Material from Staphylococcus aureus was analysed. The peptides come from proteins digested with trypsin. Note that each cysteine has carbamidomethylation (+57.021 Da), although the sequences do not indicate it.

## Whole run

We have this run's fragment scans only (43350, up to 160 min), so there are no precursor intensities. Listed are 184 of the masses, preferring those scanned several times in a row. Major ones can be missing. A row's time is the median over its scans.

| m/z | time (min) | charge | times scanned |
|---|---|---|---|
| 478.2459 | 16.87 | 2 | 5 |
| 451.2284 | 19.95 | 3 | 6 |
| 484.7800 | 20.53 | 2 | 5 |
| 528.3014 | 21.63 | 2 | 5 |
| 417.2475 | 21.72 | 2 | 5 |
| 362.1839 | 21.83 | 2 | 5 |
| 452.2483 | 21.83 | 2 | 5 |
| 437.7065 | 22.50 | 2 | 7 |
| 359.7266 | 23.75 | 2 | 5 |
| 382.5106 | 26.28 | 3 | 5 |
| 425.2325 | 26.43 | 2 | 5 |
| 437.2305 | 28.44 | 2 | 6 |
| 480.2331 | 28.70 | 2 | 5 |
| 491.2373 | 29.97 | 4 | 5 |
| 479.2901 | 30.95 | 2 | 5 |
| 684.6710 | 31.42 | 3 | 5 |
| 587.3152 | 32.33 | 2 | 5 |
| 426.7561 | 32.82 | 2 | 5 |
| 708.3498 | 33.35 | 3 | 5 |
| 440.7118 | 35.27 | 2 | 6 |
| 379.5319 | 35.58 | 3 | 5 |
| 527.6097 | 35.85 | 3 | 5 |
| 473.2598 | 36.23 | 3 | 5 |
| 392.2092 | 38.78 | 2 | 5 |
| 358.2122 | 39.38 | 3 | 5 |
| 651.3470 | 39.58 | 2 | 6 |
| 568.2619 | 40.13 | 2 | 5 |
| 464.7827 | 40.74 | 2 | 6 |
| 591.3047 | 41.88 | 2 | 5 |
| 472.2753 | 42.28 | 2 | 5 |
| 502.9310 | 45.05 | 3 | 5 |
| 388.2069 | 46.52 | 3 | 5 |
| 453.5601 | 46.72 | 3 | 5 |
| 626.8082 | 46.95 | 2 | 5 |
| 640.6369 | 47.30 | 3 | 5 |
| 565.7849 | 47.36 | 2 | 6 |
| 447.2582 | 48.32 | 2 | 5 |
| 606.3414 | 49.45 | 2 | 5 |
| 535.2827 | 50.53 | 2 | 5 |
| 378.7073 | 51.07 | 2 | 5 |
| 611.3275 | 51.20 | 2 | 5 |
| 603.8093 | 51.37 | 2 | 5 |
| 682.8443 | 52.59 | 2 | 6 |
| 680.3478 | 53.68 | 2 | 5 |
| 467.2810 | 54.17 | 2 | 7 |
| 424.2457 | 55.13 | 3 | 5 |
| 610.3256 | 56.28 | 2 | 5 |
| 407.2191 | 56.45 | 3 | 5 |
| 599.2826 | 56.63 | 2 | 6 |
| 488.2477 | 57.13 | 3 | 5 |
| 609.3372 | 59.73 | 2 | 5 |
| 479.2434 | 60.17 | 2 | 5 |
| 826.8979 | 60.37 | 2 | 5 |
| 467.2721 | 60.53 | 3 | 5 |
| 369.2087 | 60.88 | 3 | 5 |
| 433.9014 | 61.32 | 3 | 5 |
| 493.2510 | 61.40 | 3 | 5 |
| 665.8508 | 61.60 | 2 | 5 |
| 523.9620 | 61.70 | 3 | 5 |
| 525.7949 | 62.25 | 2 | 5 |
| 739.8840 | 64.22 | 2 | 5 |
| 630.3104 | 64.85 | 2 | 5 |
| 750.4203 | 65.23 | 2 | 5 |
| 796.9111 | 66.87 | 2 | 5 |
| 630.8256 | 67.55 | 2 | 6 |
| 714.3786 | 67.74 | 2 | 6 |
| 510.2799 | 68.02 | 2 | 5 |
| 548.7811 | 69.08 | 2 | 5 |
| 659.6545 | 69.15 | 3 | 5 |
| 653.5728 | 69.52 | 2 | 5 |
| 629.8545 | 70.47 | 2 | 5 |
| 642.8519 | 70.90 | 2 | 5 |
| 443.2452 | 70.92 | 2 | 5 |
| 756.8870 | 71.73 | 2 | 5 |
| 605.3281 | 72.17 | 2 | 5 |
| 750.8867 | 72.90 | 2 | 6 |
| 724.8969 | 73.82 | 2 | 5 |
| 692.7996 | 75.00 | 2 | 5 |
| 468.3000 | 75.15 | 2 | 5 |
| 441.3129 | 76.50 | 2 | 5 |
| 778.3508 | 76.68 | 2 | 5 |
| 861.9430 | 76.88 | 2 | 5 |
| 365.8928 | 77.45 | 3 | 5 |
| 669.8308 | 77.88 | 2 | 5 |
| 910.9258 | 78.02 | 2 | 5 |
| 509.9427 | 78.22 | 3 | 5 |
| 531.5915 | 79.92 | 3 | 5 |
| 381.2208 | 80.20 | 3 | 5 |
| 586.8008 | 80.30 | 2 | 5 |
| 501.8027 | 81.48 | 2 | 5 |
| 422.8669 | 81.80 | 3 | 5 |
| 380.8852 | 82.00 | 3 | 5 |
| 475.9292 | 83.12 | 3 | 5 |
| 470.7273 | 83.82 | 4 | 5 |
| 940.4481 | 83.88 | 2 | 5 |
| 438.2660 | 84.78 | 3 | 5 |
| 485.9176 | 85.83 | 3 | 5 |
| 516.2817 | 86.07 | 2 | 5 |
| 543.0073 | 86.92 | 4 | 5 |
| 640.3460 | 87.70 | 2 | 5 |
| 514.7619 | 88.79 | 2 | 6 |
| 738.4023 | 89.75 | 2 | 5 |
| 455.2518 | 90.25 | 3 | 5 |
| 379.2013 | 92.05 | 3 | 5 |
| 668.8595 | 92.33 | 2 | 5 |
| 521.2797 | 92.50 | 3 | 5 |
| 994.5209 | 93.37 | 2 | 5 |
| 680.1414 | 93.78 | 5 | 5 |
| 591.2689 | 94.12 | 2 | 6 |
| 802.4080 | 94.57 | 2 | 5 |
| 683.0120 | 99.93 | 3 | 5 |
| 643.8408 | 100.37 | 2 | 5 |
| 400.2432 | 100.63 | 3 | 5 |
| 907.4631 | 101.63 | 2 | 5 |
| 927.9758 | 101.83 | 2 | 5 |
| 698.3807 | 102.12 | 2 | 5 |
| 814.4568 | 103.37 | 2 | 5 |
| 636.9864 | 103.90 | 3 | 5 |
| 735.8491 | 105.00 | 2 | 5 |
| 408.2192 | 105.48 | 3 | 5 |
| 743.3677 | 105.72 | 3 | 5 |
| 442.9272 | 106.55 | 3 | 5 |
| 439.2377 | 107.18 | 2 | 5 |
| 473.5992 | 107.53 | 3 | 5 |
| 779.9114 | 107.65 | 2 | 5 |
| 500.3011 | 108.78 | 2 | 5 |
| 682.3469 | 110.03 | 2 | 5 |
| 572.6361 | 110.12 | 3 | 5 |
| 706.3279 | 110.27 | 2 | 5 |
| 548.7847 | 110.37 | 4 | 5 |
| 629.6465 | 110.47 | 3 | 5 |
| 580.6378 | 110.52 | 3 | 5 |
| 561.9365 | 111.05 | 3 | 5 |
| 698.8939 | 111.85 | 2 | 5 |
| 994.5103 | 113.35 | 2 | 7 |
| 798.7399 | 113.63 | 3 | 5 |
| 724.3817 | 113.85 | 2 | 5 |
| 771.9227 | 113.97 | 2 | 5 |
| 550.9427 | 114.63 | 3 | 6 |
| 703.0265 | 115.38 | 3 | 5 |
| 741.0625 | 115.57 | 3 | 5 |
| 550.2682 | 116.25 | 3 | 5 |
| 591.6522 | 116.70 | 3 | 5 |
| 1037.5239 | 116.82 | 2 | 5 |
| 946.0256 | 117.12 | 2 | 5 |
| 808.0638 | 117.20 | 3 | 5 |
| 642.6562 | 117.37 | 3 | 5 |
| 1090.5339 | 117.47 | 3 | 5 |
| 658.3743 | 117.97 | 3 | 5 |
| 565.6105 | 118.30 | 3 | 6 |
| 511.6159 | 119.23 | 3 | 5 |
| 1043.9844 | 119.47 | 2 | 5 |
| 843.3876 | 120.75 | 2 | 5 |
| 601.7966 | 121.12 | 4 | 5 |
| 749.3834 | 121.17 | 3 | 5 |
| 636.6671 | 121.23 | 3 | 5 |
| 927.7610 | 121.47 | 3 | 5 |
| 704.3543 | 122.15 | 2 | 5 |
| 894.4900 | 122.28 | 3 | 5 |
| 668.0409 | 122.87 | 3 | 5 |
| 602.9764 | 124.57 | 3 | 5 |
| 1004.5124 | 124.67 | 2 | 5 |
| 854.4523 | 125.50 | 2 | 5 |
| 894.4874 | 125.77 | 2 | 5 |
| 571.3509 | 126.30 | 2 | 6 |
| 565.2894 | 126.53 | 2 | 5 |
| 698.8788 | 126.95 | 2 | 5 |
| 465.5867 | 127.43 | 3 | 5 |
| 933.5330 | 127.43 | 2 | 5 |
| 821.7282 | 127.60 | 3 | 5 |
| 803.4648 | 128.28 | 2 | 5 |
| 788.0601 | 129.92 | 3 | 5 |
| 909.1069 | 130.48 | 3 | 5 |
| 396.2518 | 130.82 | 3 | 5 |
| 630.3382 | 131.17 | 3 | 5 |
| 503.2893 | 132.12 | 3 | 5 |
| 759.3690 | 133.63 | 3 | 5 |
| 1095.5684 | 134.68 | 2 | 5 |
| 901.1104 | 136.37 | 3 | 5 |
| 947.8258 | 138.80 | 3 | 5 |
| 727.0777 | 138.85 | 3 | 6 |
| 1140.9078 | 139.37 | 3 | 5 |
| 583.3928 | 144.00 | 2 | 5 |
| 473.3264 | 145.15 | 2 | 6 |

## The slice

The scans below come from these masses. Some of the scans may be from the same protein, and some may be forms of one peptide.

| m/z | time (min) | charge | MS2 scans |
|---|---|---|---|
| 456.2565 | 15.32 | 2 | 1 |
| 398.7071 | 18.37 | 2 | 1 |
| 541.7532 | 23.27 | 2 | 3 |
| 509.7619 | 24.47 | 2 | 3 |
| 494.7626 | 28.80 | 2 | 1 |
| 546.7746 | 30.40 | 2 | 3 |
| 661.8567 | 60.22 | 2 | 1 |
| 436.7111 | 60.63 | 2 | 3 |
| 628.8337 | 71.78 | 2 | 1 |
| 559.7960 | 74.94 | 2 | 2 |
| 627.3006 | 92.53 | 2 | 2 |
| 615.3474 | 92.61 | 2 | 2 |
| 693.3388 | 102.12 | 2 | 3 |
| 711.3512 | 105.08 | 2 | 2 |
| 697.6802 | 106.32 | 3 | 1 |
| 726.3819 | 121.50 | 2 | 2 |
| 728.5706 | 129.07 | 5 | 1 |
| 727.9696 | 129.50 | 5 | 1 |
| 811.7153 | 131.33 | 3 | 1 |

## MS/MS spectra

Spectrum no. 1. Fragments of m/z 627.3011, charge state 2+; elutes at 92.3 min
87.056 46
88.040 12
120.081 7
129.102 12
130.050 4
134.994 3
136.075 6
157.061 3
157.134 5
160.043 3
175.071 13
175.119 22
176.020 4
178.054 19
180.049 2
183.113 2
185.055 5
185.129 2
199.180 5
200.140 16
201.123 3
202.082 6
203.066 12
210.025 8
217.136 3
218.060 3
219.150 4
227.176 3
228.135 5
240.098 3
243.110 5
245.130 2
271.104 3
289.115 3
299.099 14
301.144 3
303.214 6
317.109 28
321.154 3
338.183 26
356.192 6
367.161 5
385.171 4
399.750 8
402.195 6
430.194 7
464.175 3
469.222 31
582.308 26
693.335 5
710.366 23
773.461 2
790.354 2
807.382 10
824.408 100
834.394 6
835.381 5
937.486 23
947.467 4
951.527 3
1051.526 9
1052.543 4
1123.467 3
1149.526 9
Call: DSNINQLMYR (very strong, 99%)
Source protein: Putative long chain fatty acid-CoA ligase VraA (G0X96_04935, A0A6G4J065)
Identified fragments:
  175.12 y(1)
  338.18 y(2)
  469.22 y(3)
  582.31 y(4)
  710.37 y(5)
  824.41 y(6)
  937.49 y(7)
  203.07 b(2)
  317.11 b(3)
  430.19 b(4)
  321.15 y(2)-NH3
  693.34 y(5)-NH3
  807.38 y(6)-NH3
  185.06 b(2)-H2O
  299.10 b(3)-H2O
  88.04 a(1)
  175.07 a(2)
  289.12 a(3)
  402.20 a(4)
  200.14 NI-CO internal
  202.08 SN internal
  217.14 LM-CO internal
  228.14 NI internal
  243.11 NQ internal
  245.13 LM internal
  356.19 INQ internal
  87.06 imm(N)
  136.08 imm(Y)

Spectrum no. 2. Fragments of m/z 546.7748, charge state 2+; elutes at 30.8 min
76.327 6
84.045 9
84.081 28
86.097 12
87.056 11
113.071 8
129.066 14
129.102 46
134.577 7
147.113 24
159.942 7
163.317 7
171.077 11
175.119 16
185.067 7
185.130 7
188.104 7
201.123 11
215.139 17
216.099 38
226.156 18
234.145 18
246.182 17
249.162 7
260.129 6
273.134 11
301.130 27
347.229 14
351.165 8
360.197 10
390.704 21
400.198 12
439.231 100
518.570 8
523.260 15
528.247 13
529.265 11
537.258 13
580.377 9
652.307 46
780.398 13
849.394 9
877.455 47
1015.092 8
Call: TNPKEYANR (very strong, 99%)
Source protein: Staphylococcal protein (E1948_04265, A0AAE8THQ0)
Identified fragments:
  175.12 y(1)
  360.20 y(3)
  523.26 y(4)
  652.31 y(5)
  780.40 y(6)
  390.70 y(6)^2+
  877.46 y(7)
  439.23 y(7)^2+
  216.10 b(2)
  188.10 a(2)
  226.16 PK internal
  84.05 imm(E-H2O)
  84.08 imm(K-NH3)
  87.06 imm(N)

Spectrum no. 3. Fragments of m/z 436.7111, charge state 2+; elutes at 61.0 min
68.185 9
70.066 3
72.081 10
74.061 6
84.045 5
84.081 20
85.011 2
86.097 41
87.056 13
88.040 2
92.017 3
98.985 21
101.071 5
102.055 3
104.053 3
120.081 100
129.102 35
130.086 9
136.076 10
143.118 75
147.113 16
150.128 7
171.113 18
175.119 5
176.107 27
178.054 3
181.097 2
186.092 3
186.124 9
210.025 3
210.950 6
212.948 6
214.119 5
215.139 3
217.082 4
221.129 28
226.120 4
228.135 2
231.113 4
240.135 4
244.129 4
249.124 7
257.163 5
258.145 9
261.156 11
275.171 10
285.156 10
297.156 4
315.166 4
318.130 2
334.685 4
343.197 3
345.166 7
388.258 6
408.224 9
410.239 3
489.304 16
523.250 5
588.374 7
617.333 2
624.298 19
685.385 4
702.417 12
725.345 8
Call: FTTDFNK (very strong, 99%)
Source protein: Putative long chain fatty acid-CoA ligase VraA (G0X96_04935, A0A6G4J065)
Identified fragments:
  147.11 y(1)
  261.16 y(2)
  408.22 y(3)
  523.25 y(4)
  624.30 y(5)
  725.35 y(6)
  249.12 b(2)
  129.10 y(1)-H2O
  130.09 y(1)-NH3
  244.13 y(2)-NH3
  231.11 b(2)-H2O
  221.13 a(2)
  318.13 TTD internal
  74.06 imm(T)
  84.08 imm(K-NH3)
  87.06 imm(N)
  88.04 imm(D)
  120.08 imm(F)
Further peaks fit a co-eluting peptide: GLNVTIQK (2+), giving b(2) 171.11, y(2) 275.17, b(3) 285.16, y(3) 388.26, y(4) 489.30, y(5) 588.37, y(6) 702.42

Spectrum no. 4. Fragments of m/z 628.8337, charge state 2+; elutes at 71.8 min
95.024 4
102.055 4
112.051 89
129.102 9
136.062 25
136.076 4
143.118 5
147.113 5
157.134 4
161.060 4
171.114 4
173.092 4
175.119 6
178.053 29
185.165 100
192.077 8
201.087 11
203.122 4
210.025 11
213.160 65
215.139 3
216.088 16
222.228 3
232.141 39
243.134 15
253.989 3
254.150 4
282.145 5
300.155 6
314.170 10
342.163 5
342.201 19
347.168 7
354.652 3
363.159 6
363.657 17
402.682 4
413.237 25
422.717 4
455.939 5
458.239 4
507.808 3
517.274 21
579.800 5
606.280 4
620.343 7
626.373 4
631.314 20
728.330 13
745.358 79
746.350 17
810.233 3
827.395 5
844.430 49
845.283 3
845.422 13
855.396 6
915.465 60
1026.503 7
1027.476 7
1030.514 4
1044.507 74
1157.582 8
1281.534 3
Call: VLEAVNNGLDGR (very strong, 99%)
Source protein: Putative long chain fatty acid-CoA ligase VraA (G0X96_04935, A0A6G4J065)
Identified fragments:
  175.12 y(1)
  232.14 y(2)
  347.17 y(3)
  517.27 y(5)
  631.31 y(6)
  745.36 y(7)
  844.43 y(8)
  422.72 y(8)^2+
  915.47 y(9)
  458.24 y(9)^2+
  1044.51 y(10)
  1157.58 y(11)
  213.16 b(2)
  342.20 b(3)
  413.24 b(4)
  728.33 y(7)-NH3
  827.40 y(8)-NH3
  1026.50 y(10)-H2O
  1027.48 y(10)-NH3
  185.17 a(2)
  143.12 AV-CO internal
  171.11 AV internal
  173.09 EA-CO internal
  201.09 EA internal
  215.14 LE-CO internal
  243.13 LE internal
  282.15 EAV-H2O internal
  300.16 EAV internal
  314.17 LEA internal
  102.06 imm(E)

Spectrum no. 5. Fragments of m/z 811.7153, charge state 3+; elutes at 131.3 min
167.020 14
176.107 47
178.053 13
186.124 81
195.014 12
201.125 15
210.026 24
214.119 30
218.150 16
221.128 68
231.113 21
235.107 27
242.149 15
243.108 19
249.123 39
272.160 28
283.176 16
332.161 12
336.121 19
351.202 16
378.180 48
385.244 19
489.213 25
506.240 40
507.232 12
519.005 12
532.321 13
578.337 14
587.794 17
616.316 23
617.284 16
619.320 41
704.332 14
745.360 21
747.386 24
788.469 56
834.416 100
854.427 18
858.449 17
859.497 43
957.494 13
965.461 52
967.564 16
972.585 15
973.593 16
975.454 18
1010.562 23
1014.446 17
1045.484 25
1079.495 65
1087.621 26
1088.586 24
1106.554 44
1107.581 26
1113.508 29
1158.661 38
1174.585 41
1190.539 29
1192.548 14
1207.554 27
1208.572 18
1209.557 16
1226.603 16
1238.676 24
Call: FTTDFNKCVLQNMSQLQCAK (very strong, 99%)
Source protein: Putative long chain fatty acid-CoA ligase VraA (G0X96_04935, A0A6G4J065)
Identified fragments:
  218.15 y(2)
  378.18 y(3)
  506.24 y(4)
  619.32 y(5)
  747.39 y(6)
  834.42 y(7)
  965.46 y(8)
  1079.50 y(9)
  1207.55 y(10)
  854.43 y(14)^2+
  249.12 b(2)
  1014.45 b(8)
  1113.51 b(9)
  1226.60 b(10)
  201.13 y(2)-NH3
  489.21 y(4)-NH3
  1190.54 y(10)-NH3
  231.11 b(2)-H2O
  332.16 b(3)-H2O
  1208.57 b(10)-H2O
  1209.56 b(10)-NH3
  221.13 a(2)
  242.15 LQ internal
  243.11 QN internal

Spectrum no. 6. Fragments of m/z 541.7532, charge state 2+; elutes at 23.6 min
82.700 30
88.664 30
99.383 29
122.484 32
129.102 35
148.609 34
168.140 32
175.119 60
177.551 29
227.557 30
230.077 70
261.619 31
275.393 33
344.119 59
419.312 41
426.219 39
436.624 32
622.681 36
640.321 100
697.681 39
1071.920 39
Call: DNNVVDNHR (very strong, 99%)
Source protein: Galactose mutarotase (GF572_03105, A0A6B5PH25)
Identified fragments:
  175.12 y(1)
  426.22 y(3)
  640.32 y(5)
  230.08 b(2)
  344.12 b(3)

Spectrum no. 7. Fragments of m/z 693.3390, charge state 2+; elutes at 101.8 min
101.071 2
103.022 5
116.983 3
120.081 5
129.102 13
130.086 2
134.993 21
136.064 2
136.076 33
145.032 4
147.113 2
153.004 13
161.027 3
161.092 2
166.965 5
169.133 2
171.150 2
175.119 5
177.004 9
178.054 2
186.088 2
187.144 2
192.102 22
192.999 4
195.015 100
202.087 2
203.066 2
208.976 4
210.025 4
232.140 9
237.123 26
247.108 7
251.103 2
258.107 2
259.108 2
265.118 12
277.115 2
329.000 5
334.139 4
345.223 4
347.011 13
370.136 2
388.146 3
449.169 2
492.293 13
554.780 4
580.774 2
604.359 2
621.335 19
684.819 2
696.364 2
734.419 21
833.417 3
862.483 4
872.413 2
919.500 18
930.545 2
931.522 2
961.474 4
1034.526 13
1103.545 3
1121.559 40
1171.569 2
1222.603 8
Call: YTSDGQIEFLGR (very strong, 99%)
Source protein: Putative long chain fatty acid-CoA ligase VraA (G0X96_04935, A0A6G4J065)
Identified fragments:
  175.12 y(1)
  232.14 y(2)
  345.22 y(3)
  492.29 y(4)
  621.34 y(5)
  734.42 y(6)
  862.48 y(7)
  919.50 y(8)
  1034.53 y(9)
  1121.56 y(10)
  1222.60 y(11)
  265.12 b(2)
  1103.55 y(10)-H2O
  247.11 b(2)-H2O
  334.14 b(3)-H2O
  449.17 b(4)-H2O
  237.12 a(2)
  684.82 p-NH3^2+
  186.09 GQ internal
  203.07 SD internal
  388.15 SDGQ internal
  101.07 imm(Q)
  120.08 imm(F)
  136.08 imm(Y)

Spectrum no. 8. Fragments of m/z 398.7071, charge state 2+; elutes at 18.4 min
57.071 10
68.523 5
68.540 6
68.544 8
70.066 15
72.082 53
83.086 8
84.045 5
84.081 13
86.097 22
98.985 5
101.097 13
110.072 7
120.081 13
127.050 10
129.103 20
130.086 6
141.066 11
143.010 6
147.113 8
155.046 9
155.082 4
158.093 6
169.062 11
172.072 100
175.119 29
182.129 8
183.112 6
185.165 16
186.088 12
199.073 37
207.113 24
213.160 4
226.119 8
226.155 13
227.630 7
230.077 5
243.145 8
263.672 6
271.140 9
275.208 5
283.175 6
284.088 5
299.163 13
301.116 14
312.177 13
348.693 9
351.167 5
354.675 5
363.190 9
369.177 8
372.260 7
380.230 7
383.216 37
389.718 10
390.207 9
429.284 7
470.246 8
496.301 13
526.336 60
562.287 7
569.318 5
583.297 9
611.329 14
Call: ANDLAHR (very strong, 99%)
Source protein: Putative long chain fatty acid-CoA ligase VraA (G0X96_04935, A0A6G4J065)
Identified fragments:
  175.12 y(1)
  312.18 y(2)
  383.22 y(3)
  496.30 y(4)
  611.33 y(5)
  363.19 y(6)^2+
  186.09 b(2)
  301.12 b(3)
  354.68 y(6)-NH3^2+
  169.06 b(2)-NH3
  284.09 b(3)-NH3
  158.09 a(2)
  86.10 imm(L/I)
  110.07 imm(H)
Further peaks fit a co-eluting peptide: GNVPGPKK (2+), giving y(1) 147.11, b(2) 172.07, b(3) 271.14, y(2) 275.21, y(3) 372.26, y(4) 429.28, y(5) 526.34

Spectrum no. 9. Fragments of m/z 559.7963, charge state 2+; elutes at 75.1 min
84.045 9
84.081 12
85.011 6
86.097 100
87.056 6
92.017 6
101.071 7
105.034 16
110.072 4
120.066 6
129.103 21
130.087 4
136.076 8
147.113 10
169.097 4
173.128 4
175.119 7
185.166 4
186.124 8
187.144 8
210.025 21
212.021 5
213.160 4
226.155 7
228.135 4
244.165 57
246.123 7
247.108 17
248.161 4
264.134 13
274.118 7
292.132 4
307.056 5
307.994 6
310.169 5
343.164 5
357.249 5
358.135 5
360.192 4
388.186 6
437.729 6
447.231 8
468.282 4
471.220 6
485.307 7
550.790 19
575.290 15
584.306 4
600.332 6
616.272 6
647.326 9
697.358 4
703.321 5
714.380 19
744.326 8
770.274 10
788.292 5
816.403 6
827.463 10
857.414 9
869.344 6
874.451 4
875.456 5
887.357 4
Call: QYLNDQLPK (very strong, 99%)
Source protein: Putative long chain fatty acid-CoA ligase VraA (G0X96_04935, A0A6G4J065)
Identified fragments:
  147.11 y(1)
  244.17 y(2)
  357.25 y(3)
  485.31 y(4)
  600.33 y(5)
  714.38 y(6)
  827.46 y(7)
  292.13 b(2)
  129.10 y(1)-H2O
  130.09 y(1)-NH3
  226.16 y(2)-H2O
  468.28 y(4)-NH3
  697.36 y(6)-NH3
  274.12 b(2)-H2O
  388.19 b(3)-NH3
  616.27 b(5)-H2O
  744.33 b(6)-H2O
  857.41 b(7)-H2O
  101.07 a(1)
  264.13 a(2)
  550.79 p-H2O^2+
  228.14 LN internal
  343.16 LND internal
  358.14 NDQ internal
  471.22 LNDQ internal
  84.05 imm(Q-NH3)
  84.08 imm(K-NH3)
  86.10 imm(L/I)
  87.06 imm(N)
  136.08 imm(Y)

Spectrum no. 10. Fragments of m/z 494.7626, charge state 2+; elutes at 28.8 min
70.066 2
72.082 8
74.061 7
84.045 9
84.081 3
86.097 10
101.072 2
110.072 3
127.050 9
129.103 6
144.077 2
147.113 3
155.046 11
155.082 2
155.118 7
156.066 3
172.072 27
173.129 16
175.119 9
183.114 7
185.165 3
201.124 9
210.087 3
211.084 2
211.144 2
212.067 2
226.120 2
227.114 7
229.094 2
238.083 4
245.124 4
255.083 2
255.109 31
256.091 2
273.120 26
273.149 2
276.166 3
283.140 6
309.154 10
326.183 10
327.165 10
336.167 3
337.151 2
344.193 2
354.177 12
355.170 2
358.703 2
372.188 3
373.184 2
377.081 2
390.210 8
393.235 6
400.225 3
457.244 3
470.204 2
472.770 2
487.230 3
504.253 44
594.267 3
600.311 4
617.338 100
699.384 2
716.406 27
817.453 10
Call: GNTVINNTR (very strong, 99%)
Source protein: Putative long chain fatty acid-CoA ligase VraA (G0X96_04935, A0A6G4J065)
Identified fragments:
  175.12 y(1)
  276.17 y(2)
  390.21 y(3)
  504.25 y(4)
  617.34 y(5)
  716.41 y(6)
  358.70 y(6)^2+
  817.45 y(7)
  172.07 b(2)
  273.12 b(3)
  372.19 b(4)
  373.18 y(3)-NH3
  487.23 y(4)-NH3
  600.31 y(5)-NH3
  699.38 y(6)-NH3
  400.23 y(7)-H2O^2+
  457.24 y(8)-H2O^2+
  155.05 b(2)-NH3
  255.11 b(3)-H2O
  256.09 b(3)-NH3
  354.18 b(4)-H2O
  144.08 a(2)
  245.12 a(3)
  344.19 a(4)
  173.13 TV-CO internal
  183.11 TV-H2O internal
  201.12 TV internal
  229.09 NN internal
  72.08 imm(V)
  74.06 imm(T)
  86.10 imm(L/I)

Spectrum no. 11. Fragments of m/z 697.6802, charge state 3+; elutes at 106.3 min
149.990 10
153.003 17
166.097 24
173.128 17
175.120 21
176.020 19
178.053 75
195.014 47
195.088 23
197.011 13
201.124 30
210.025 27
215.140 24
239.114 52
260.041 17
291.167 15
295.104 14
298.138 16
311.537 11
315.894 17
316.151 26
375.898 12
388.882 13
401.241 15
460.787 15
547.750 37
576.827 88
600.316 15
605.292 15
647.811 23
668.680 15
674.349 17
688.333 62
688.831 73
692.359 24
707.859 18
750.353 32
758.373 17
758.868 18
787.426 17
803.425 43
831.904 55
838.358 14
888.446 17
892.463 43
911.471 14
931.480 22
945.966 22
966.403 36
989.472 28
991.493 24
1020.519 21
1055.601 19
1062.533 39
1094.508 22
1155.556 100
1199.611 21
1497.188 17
Call: LSDIFTSQHAQLSQQMTR (very strong, 99%)
Source protein: Galactose mutarotase (GF572_03105, A0A6B5PH25)
Identified fragments:
  175.12 y(1)
  750.35 y(6)
  991.49 y(8)
  1062.53 y(9)
  1199.61 y(10)
  707.86 y(12)^2+
  758.37 y(13)^2+
  831.90 y(14)^2+
  888.45 y(15)^2+
  945.97 y(16)^2+
  989.47 y(17)^2+
  201.12 b(2)
  316.15 b(3)
  298.14 b(3)-H2O
  173.13 a(2)
  758.87 y(13)^2+ isotope

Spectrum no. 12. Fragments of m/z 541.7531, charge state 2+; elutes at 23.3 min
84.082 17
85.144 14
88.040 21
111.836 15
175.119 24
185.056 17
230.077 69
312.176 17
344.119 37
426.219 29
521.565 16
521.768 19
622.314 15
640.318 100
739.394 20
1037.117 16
The same precursor as scan 6 and at about the same time. Recurring here: that scan's b(2), b(3), y(1), y(3) and y(5).
Call: DNNVVDNHR (very strong, 99%)
Source protein: Galactose mutarotase (GF572_03105, A0A6B5PH25)
Identified fragments:
  175.12 y(1)
  312.18 y(2)
  426.22 y(3)
  640.32 y(5)
  739.39 y(6)
  230.08 b(2)
  344.12 b(3)
  622.31 y(5)-H2O
  88.04 a(1)

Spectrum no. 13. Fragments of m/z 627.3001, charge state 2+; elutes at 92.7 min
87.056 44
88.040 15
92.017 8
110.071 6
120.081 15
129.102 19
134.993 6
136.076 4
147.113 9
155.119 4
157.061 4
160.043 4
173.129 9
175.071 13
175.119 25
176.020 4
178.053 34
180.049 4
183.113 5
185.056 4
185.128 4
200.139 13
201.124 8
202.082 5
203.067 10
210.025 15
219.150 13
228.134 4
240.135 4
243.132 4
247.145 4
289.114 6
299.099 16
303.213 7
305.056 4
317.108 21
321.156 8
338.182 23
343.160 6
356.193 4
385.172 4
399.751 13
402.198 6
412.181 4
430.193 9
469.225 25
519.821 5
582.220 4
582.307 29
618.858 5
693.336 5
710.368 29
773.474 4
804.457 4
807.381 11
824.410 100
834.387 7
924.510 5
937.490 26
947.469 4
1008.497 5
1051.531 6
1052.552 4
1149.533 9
The same precursor as scan 1 and at about the same time. Shared peaks include that scan's b(4), y(1), y(2), y(3), y(4), y(5), y(6) and y(7).
Call: DSNINQLMYR (very strong, 99%)
Source protein: Putative long chain fatty acid-CoA ligase VraA (G0X96_04935, A0A6G4J065)
Identified fragments:
  175.12 y(1)
  338.18 y(2)
  469.23 y(3)
  582.31 y(4)
  710.37 y(5)
  824.41 y(6)
  937.49 y(7)
  1051.53 y(8)
  203.07 b(2)
  317.11 b(3)
  430.19 b(4)
  321.16 y(2)-NH3
  693.34 y(5)-NH3
  807.38 y(6)-NH3
  185.06 b(2)-H2O
  299.10 b(3)-H2O
  412.18 b(4)-H2O
  88.04 a(1)
  175.07 a(2)
  289.11 a(3)
  402.20 a(4)
  200.14 NI-CO internal
  202.08 SN internal
  228.13 NI internal
  356.19 INQ internal
  87.06 imm(N)
  136.08 imm(Y)

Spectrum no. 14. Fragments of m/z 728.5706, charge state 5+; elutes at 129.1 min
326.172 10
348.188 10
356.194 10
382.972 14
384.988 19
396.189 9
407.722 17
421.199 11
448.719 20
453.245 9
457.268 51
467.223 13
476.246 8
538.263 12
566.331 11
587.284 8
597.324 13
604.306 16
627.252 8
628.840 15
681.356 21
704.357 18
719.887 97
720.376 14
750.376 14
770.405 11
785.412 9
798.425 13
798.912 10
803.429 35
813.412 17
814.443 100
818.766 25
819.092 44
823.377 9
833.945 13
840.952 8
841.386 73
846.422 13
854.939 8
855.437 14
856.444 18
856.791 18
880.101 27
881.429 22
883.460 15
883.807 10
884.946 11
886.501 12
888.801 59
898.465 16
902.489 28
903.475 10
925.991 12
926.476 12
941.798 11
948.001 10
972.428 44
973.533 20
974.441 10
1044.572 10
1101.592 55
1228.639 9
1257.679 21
Call: TITHIDCMPLTTNDKVDTTRLPNPSPIQQSNK via the M+3 peak (strong, 85%); else TITHIDCMPLTTN[+0.9840]DKVDTTRLPNPSPIQQSNK via the M+2 peak (very weak, 5%)
A deamidated peptide is hard to tell from a heavier isotope of the unmodified one.
Source protein: Putative long chain fatty acid-CoA ligase VraA (G0X96_04935, A0A6G4J065)
Identified fragments, taking the likeliest candidate:
  348.19 y(3)
  476.25 y(4)
  604.31 y(5)
  814.44 y(7)
  407.72 y(7)^2+
  840.95 y(15)^2+
  898.47 y(16)^2+
  948.00 y(17)^2+
  818.77 y(22)^3+
  856.44 y(23)^3+
  888.80 y(24)^3+
  453.25 b(4)
  566.33 b(5)
  681.36 b(6)
  841.39 b(7)
  421.20 b(7)^2+
  972.43 b(8)
  880.10 b(23)^3+
  587.28 y(5)-NH3
  883.46 y(8)-H2O
  823.38 b(7)-H2O
  396.19 PNPS internal
  467.22 THID internal
  819.09 y(22)^3+ isotope

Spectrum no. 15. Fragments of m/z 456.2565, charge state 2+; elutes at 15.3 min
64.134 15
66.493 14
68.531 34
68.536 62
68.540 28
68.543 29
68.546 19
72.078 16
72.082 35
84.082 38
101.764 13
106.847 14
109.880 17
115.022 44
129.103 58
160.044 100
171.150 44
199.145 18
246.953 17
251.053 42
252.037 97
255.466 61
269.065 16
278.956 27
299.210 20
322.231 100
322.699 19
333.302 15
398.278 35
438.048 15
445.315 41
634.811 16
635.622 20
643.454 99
Call: not identified

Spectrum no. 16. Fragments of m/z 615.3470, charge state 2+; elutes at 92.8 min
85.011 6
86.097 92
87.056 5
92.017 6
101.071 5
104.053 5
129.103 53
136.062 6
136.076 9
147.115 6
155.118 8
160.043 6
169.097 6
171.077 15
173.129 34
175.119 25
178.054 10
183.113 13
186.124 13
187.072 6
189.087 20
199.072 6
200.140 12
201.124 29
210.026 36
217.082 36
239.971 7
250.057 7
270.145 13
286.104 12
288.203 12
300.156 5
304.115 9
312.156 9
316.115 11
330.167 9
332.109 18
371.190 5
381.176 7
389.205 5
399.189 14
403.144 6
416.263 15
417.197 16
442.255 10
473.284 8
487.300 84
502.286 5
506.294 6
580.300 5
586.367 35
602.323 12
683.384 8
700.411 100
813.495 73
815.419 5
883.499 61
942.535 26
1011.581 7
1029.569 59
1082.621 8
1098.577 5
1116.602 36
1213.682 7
Call: LSSELNVAQLR (very strong, 99%)
Source protein: Putative long chain fatty acid-CoA ligase VraA (G0X96_04935, A0A6G4J065)
Identified fragments:
  175.12 y(1)
  288.20 y(2)
  416.26 y(3)
  487.30 y(4)
  586.37 y(5)
  700.41 y(6)
  813.50 y(7)
  942.54 y(8)
  1029.57 y(9)
  1116.60 y(10)
  201.12 b(2)
  417.20 b(4)
  683.38 y(6)-NH3
  183.11 b(2)-H2O
  270.15 b(3)-H2O
  399.19 b(4)-H2O
  173.13 a(2)
  389.21 a(4)
  189.09 SE-CO internal
  199.07 SE-H2O internal
  217.08 SE internal
  286.10 SSE-H2O internal
  304.12 SSE internal
  312.16 SEL-H2O internal
  330.17 SEL internal
  86.10 imm(L/I)
  87.06 imm(N)
  101.07 imm(Q)

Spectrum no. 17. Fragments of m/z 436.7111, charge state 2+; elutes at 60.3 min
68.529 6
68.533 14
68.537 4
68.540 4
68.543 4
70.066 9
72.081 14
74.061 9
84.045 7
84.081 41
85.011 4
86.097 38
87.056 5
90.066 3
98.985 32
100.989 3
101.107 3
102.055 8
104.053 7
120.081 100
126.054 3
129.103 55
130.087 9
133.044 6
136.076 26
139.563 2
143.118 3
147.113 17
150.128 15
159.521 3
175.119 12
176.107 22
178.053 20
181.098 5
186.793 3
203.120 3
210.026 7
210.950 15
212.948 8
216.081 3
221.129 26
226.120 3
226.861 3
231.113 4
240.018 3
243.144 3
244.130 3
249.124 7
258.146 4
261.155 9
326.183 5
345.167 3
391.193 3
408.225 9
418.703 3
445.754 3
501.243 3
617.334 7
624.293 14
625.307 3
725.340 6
The same precursor as scan 3. Shared peaks include scan 3's b(2), y(1), y(2), y(3), y(5) and y(6).
Call: FTTDFNK (very strong, 99%)
Source protein: Putative long chain fatty acid-CoA ligase VraA (G0X96_04935, A0A6G4J065)
Identified fragments:
  147.11 y(1)
  261.16 y(2)
  408.23 y(3)
  624.29 y(5)
  725.34 y(6)
  249.12 b(2)
  129.10 y(1)-H2O
  130.09 y(1)-NH3
  243.14 y(2)-H2O
  244.13 y(2)-NH3
  391.19 y(3)-NH3
  231.11 b(2)-H2O
  221.13 a(2)
  74.06 imm(T)
  84.08 imm(K-NH3)
  87.06 imm(N)
  101.11 imm(K)
  120.08 imm(F)

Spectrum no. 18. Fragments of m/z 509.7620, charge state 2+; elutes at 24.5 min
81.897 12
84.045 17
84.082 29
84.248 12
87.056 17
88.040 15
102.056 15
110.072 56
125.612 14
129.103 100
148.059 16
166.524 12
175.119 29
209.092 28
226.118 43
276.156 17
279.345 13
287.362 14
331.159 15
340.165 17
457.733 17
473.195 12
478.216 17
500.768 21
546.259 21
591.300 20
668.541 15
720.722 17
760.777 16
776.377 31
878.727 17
Call: NKNALSDKE (very strong, 99%)
Source protein: Staphylococcal protein (E1948_04265, A0AAE8THQ0)
Identified fragments:
  148.06 y(1)
  276.16 y(2)
  478.22 y(4)
  591.30 y(5)
  776.38 y(7)
  226.12 b(2)-NH3
  340.17 b(3)-NH3
  87.06 a(1)
  84.05 imm(E-H2O)
  84.08 imm(K-NH3)
  88.04 imm(D)
  102.06 imm(E)

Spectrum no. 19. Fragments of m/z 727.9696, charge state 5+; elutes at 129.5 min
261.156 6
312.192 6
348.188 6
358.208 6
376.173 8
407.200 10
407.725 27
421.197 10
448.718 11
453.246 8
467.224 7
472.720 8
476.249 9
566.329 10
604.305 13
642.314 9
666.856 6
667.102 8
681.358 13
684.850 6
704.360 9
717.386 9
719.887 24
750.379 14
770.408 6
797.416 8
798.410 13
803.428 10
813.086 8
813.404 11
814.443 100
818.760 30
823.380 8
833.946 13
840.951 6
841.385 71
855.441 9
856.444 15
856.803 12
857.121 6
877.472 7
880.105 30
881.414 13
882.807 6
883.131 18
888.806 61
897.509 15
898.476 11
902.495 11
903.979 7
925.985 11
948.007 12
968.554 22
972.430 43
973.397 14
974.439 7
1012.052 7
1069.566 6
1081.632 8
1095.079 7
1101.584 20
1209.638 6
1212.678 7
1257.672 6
Call: TITHIDCMPLTTNDKVDTTRLPNPSPIQQSNK (very strong, 99%)
Source protein: Putative long chain fatty acid-CoA ligase VraA (G0X96_04935, A0A6G4J065)
Identified fragments:
  261.16 y(2)
  348.19 y(3)
  476.25 y(4)
  604.31 y(5)
  717.39 y(6)
  814.44 y(7)
  407.73 y(7)^2+
  840.95 y(15)^2+
  898.48 y(16)^2+
  948.01 y(17)^2+
  1012.05 y(18)^2+
  1069.57 y(19)^2+
  818.76 y(22)^3+
  856.44 y(23)^3+
  888.81 y(24)^3+
  453.25 b(4)
  566.33 b(5)
  681.36 b(6)
  841.39 b(7)
  421.20 b(7)^2+
  972.43 b(8)
  642.31 b(11)^2+
  880.11 b(23)^3+
  797.42 y(7)-NH3
  823.38 b(7)-H2O
  312.19 PLT internal
  467.22 THID internal
Further peaks fit a co-eluting peptide: MLMLAAQNILNPK (2+), giving y(3) 358.21, b(3) 376.17, y(9) 968.55, y(10) 1081.63, y(11) 1212.68

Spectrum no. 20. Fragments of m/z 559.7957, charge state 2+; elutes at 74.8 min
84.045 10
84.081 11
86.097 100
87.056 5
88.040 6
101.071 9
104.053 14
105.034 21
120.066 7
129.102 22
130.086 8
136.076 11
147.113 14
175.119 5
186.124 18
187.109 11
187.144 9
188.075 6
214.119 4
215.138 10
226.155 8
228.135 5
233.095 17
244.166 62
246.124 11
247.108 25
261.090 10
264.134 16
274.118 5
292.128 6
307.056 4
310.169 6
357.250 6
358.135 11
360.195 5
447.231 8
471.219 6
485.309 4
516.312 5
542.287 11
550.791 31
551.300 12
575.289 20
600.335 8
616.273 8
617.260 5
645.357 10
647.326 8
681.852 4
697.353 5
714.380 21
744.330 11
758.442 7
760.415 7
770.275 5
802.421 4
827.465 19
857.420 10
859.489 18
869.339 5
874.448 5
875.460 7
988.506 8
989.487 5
Same precursor as scan 9 and at about the same time. Shared peaks include scan 9's b(2), y(1), y(2), y(3), y(4), y(5), y(6) and y(7).
Call: QYLNDQLPK (very strong, 99%)
Source protein: Putative long chain fatty acid-CoA ligase VraA (G0X96_04935, A0A6G4J065)
Identified fragments:
  147.11 y(1)
  244.17 y(2)
  357.25 y(3)
  485.31 y(4)
  600.34 y(5)
  714.38 y(6)
  827.47 y(7)
  292.13 b(2)
  129.10 y(1)-H2O
  130.09 y(1)-NH3
  226.16 y(2)-H2O
  697.35 y(6)-NH3
  274.12 b(2)-H2O
  616.27 b(5)-H2O
  617.26 b(5)-NH3
  744.33 b(6)-H2O
  857.42 b(7)-H2O
  101.07 a(1)
  264.13 a(2)
  550.79 p-H2O^2+
  228.14 LN internal
  358.14 NDQ internal
  471.22 LNDQ internal
  84.05 imm(Q-NH3)
  84.08 imm(K-NH3)
  86.10 imm(L/I)
  87.06 imm(N)
  88.04 imm(D)
  136.08 imm(Y)

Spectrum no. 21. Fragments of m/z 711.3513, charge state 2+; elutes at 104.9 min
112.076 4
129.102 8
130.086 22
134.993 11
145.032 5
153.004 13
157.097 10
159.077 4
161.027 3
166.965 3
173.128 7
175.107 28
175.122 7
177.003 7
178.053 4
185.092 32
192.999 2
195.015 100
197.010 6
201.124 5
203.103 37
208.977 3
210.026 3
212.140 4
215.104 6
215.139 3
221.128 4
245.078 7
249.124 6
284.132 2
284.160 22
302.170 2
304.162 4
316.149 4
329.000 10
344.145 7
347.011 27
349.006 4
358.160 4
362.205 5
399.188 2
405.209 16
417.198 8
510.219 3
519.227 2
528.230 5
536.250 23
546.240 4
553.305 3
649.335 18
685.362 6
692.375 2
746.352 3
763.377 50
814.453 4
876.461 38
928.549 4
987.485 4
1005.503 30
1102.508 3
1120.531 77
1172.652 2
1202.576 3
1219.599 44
Call: TTVDELNLMTER (very strong, 99%)
Source protein: Putative long chain fatty acid-CoA ligase VraA (G0X96_04935, A0A6G4J065)
Identified fragments:
  175.12 y(1)
  304.16 y(2)
  405.21 y(3)
  536.25 y(4)
  649.34 y(5)
  763.38 y(6)
  876.46 y(7)
  1005.50 y(8)
  1120.53 y(9)
  1219.60 y(10)
  203.10 b(2)
  302.17 b(3)
  417.20 b(4)
  546.24 b(5)
  519.23 y(4)-NH3
  746.35 y(6)-NH3
  987.49 y(8)-H2O
  1202.58 y(10)-NH3
  185.09 b(2)-H2O
  284.16 b(3)-H2O
  399.19 b(4)-H2O
  528.23 b(5)-H2O
  175.11 a(2)
  173.13 TV-CO internal
  201.12 TV internal
  215.10 VD internal
  245.08 DE internal
  316.15 TVD internal
  344.15 VDE internal
  358.16 DEL internal

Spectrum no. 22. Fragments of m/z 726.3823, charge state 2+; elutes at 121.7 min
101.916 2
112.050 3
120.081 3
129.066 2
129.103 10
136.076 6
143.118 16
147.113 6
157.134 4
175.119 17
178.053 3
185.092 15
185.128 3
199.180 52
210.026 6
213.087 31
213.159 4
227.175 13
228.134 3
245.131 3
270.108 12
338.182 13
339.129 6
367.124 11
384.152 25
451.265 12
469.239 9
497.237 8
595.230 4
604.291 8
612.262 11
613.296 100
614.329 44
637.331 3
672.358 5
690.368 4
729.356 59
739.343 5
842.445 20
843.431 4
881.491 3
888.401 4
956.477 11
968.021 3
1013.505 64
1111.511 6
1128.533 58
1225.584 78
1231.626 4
Call: LLPDGNIDYLYR (very strong, 99%)
Source protein: Putative long chain fatty acid-CoA ligase VraA (G0X96_04935, A0A6G4J065)
Identified fragments:
  175.12 y(1)
  338.18 y(2)
  451.27 y(3)
  614.33 y(4)
  729.36 y(5)
  842.45 y(6)
  956.48 y(7)
  1013.51 y(8)
  1128.53 y(9)
  1225.58 y(10)
  613.30 y(10)^2+
  227.18 b(2)
  1111.51 y(9)-NH3
  604.29 y(10)-H2O^2+
  199.18 a(2)
  185.09 PD-CO internal
  213.09 PD internal
  228.13 NI internal
  270.11 PDG internal
  384.15 PDGN internal
  497.24 PDGNI internal
  612.26 PDGNID internal
  136.08 imm(Y)

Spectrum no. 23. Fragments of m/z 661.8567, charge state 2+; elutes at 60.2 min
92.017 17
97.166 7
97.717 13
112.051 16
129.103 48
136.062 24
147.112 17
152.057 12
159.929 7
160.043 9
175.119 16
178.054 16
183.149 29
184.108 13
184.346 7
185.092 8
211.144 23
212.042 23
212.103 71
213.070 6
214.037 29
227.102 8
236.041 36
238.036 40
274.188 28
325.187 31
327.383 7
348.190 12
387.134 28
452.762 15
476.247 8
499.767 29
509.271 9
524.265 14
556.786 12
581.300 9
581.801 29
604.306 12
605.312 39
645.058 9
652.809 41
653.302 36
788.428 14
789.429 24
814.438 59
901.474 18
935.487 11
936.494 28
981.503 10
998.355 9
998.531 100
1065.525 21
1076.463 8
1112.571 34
Relative to scan 19, this peptide measures about 2313.11 Da lighter. The peaks in common include that scan's y(3), y(4), y(5) and y(7).
Call: LPNPSPIQQSNK (very strong, 99%)
Source protein: Putative long chain fatty acid-CoA ligase VraA (G0X96_04935, A0A6G4J065)
Identified fragments:
  147.11 y(1)
  348.19 y(3)
  476.25 y(4)
  604.31 y(5)
  814.44 y(7)
  901.47 y(8)
  998.53 y(9)
  499.77 y(9)^2+
  1112.57 y(10)
  556.79 y(10)^2+
  605.31 y(11)^2+
  211.14 b(2)
  325.19 b(3)
  509.27 b(5)
  129.10 y(1)-H2O
  981.50 y(9)-NH3
  183.15 a(2)

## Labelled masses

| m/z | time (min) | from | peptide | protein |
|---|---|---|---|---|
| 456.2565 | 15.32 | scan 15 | unassigned | - |
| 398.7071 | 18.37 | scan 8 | ANDLAHR | Putative long chain fatty acid-CoA ligase VraA (A0A6G4J065) |
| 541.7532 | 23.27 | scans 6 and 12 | DNNVVDNHR | Galactose mutarotase (A0A6B5PH25) |
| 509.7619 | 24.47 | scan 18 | NKNALSDKE | Staphylococcal protein (A0AAE8THQ0) |
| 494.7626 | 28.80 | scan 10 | GNTVINNTR | Putative long chain fatty acid-CoA ligase VraA (A0A6G4J065) |
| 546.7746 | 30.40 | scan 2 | TNPKEYANR | Staphylococcal protein (A0AAE8THQ0) |
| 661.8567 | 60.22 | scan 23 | LPNPSPIQQSNK | Putative long chain fatty acid-CoA ligase VraA (A0A6G4J065) |
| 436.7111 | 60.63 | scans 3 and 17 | FTTDFNK | Putative long chain fatty acid-CoA ligase VraA (A0A6G4J065) |
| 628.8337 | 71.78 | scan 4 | VLEAVNNGLDGR | Putative long chain fatty acid-CoA ligase VraA (A0A6G4J065) |
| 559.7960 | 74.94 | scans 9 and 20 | QYLNDQLPK | Putative long chain fatty acid-CoA ligase VraA (A0A6G4J065) |
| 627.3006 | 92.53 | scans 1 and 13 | DSNINQLMYR | Putative long chain fatty acid-CoA ligase VraA (A0A6G4J065) |
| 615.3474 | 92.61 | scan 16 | LSSELNVAQLR | Putative long chain fatty acid-CoA ligase VraA (A0A6G4J065) |
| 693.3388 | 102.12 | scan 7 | YTSDGQIEFLGR | Putative long chain fatty acid-CoA ligase VraA (A0A6G4J065) |
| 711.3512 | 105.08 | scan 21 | TTVDELNLMTER | Putative long chain fatty acid-CoA ligase VraA (A0A6G4J065) |
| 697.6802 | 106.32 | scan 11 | LSDIFTSQHAQLSQQMTR | Galactose mutarotase (A0A6B5PH25) |
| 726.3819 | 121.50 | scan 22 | LLPDGNIDYLYR | Putative long chain fatty acid-CoA ligase VraA (A0A6G4J065) |
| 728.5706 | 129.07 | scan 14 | TITHIDCMPLTTNDKVDTTRLPNPSPIQQSNK via the M+3 peak | Putative long chain fatty acid-CoA ligase VraA (A0A6G4J065) |
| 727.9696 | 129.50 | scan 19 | TITHIDCMPLTTNDKVDTTRLPNPSPIQQSNK | Putative long chain fatty acid-CoA ligase VraA (A0A6G4J065) |
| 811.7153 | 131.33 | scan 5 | FTTDFNKCVLQNMSQLQCAK | Putative long chain fatty acid-CoA ligase VraA (A0A6G4J065) |

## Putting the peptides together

- Scans 1, 3, 4, 5, 7, 8, 9, 10, 13, 14, 16, 17, 19, 20, 21, 22 and 23: 13 peptides of Putative long chain fatty acid-CoA ligase VraA (G0X96_04935, A0A6G4J065). These scans cover residues 152-160, 278-297, 382-393, 447-453, 772-781, 788-799, 1027-1037, 1816-1827, 1886-1894, 1900-1931 and 2214-2225 of its 2391 residues.
- Scans 2 and 18: 2 peptides of Staphylococcal protein (E1948_04265, A0AAE8THQ0). These scans cover residues 69-77 and 132-140 of its 140 residues.
- Scans 6, 11 and 12: 2 peptides of Galactose mutarotase (GF572_03105, A0A6B5PH25). These scans cover residues 179-187 and 222-239 of its 339 residues.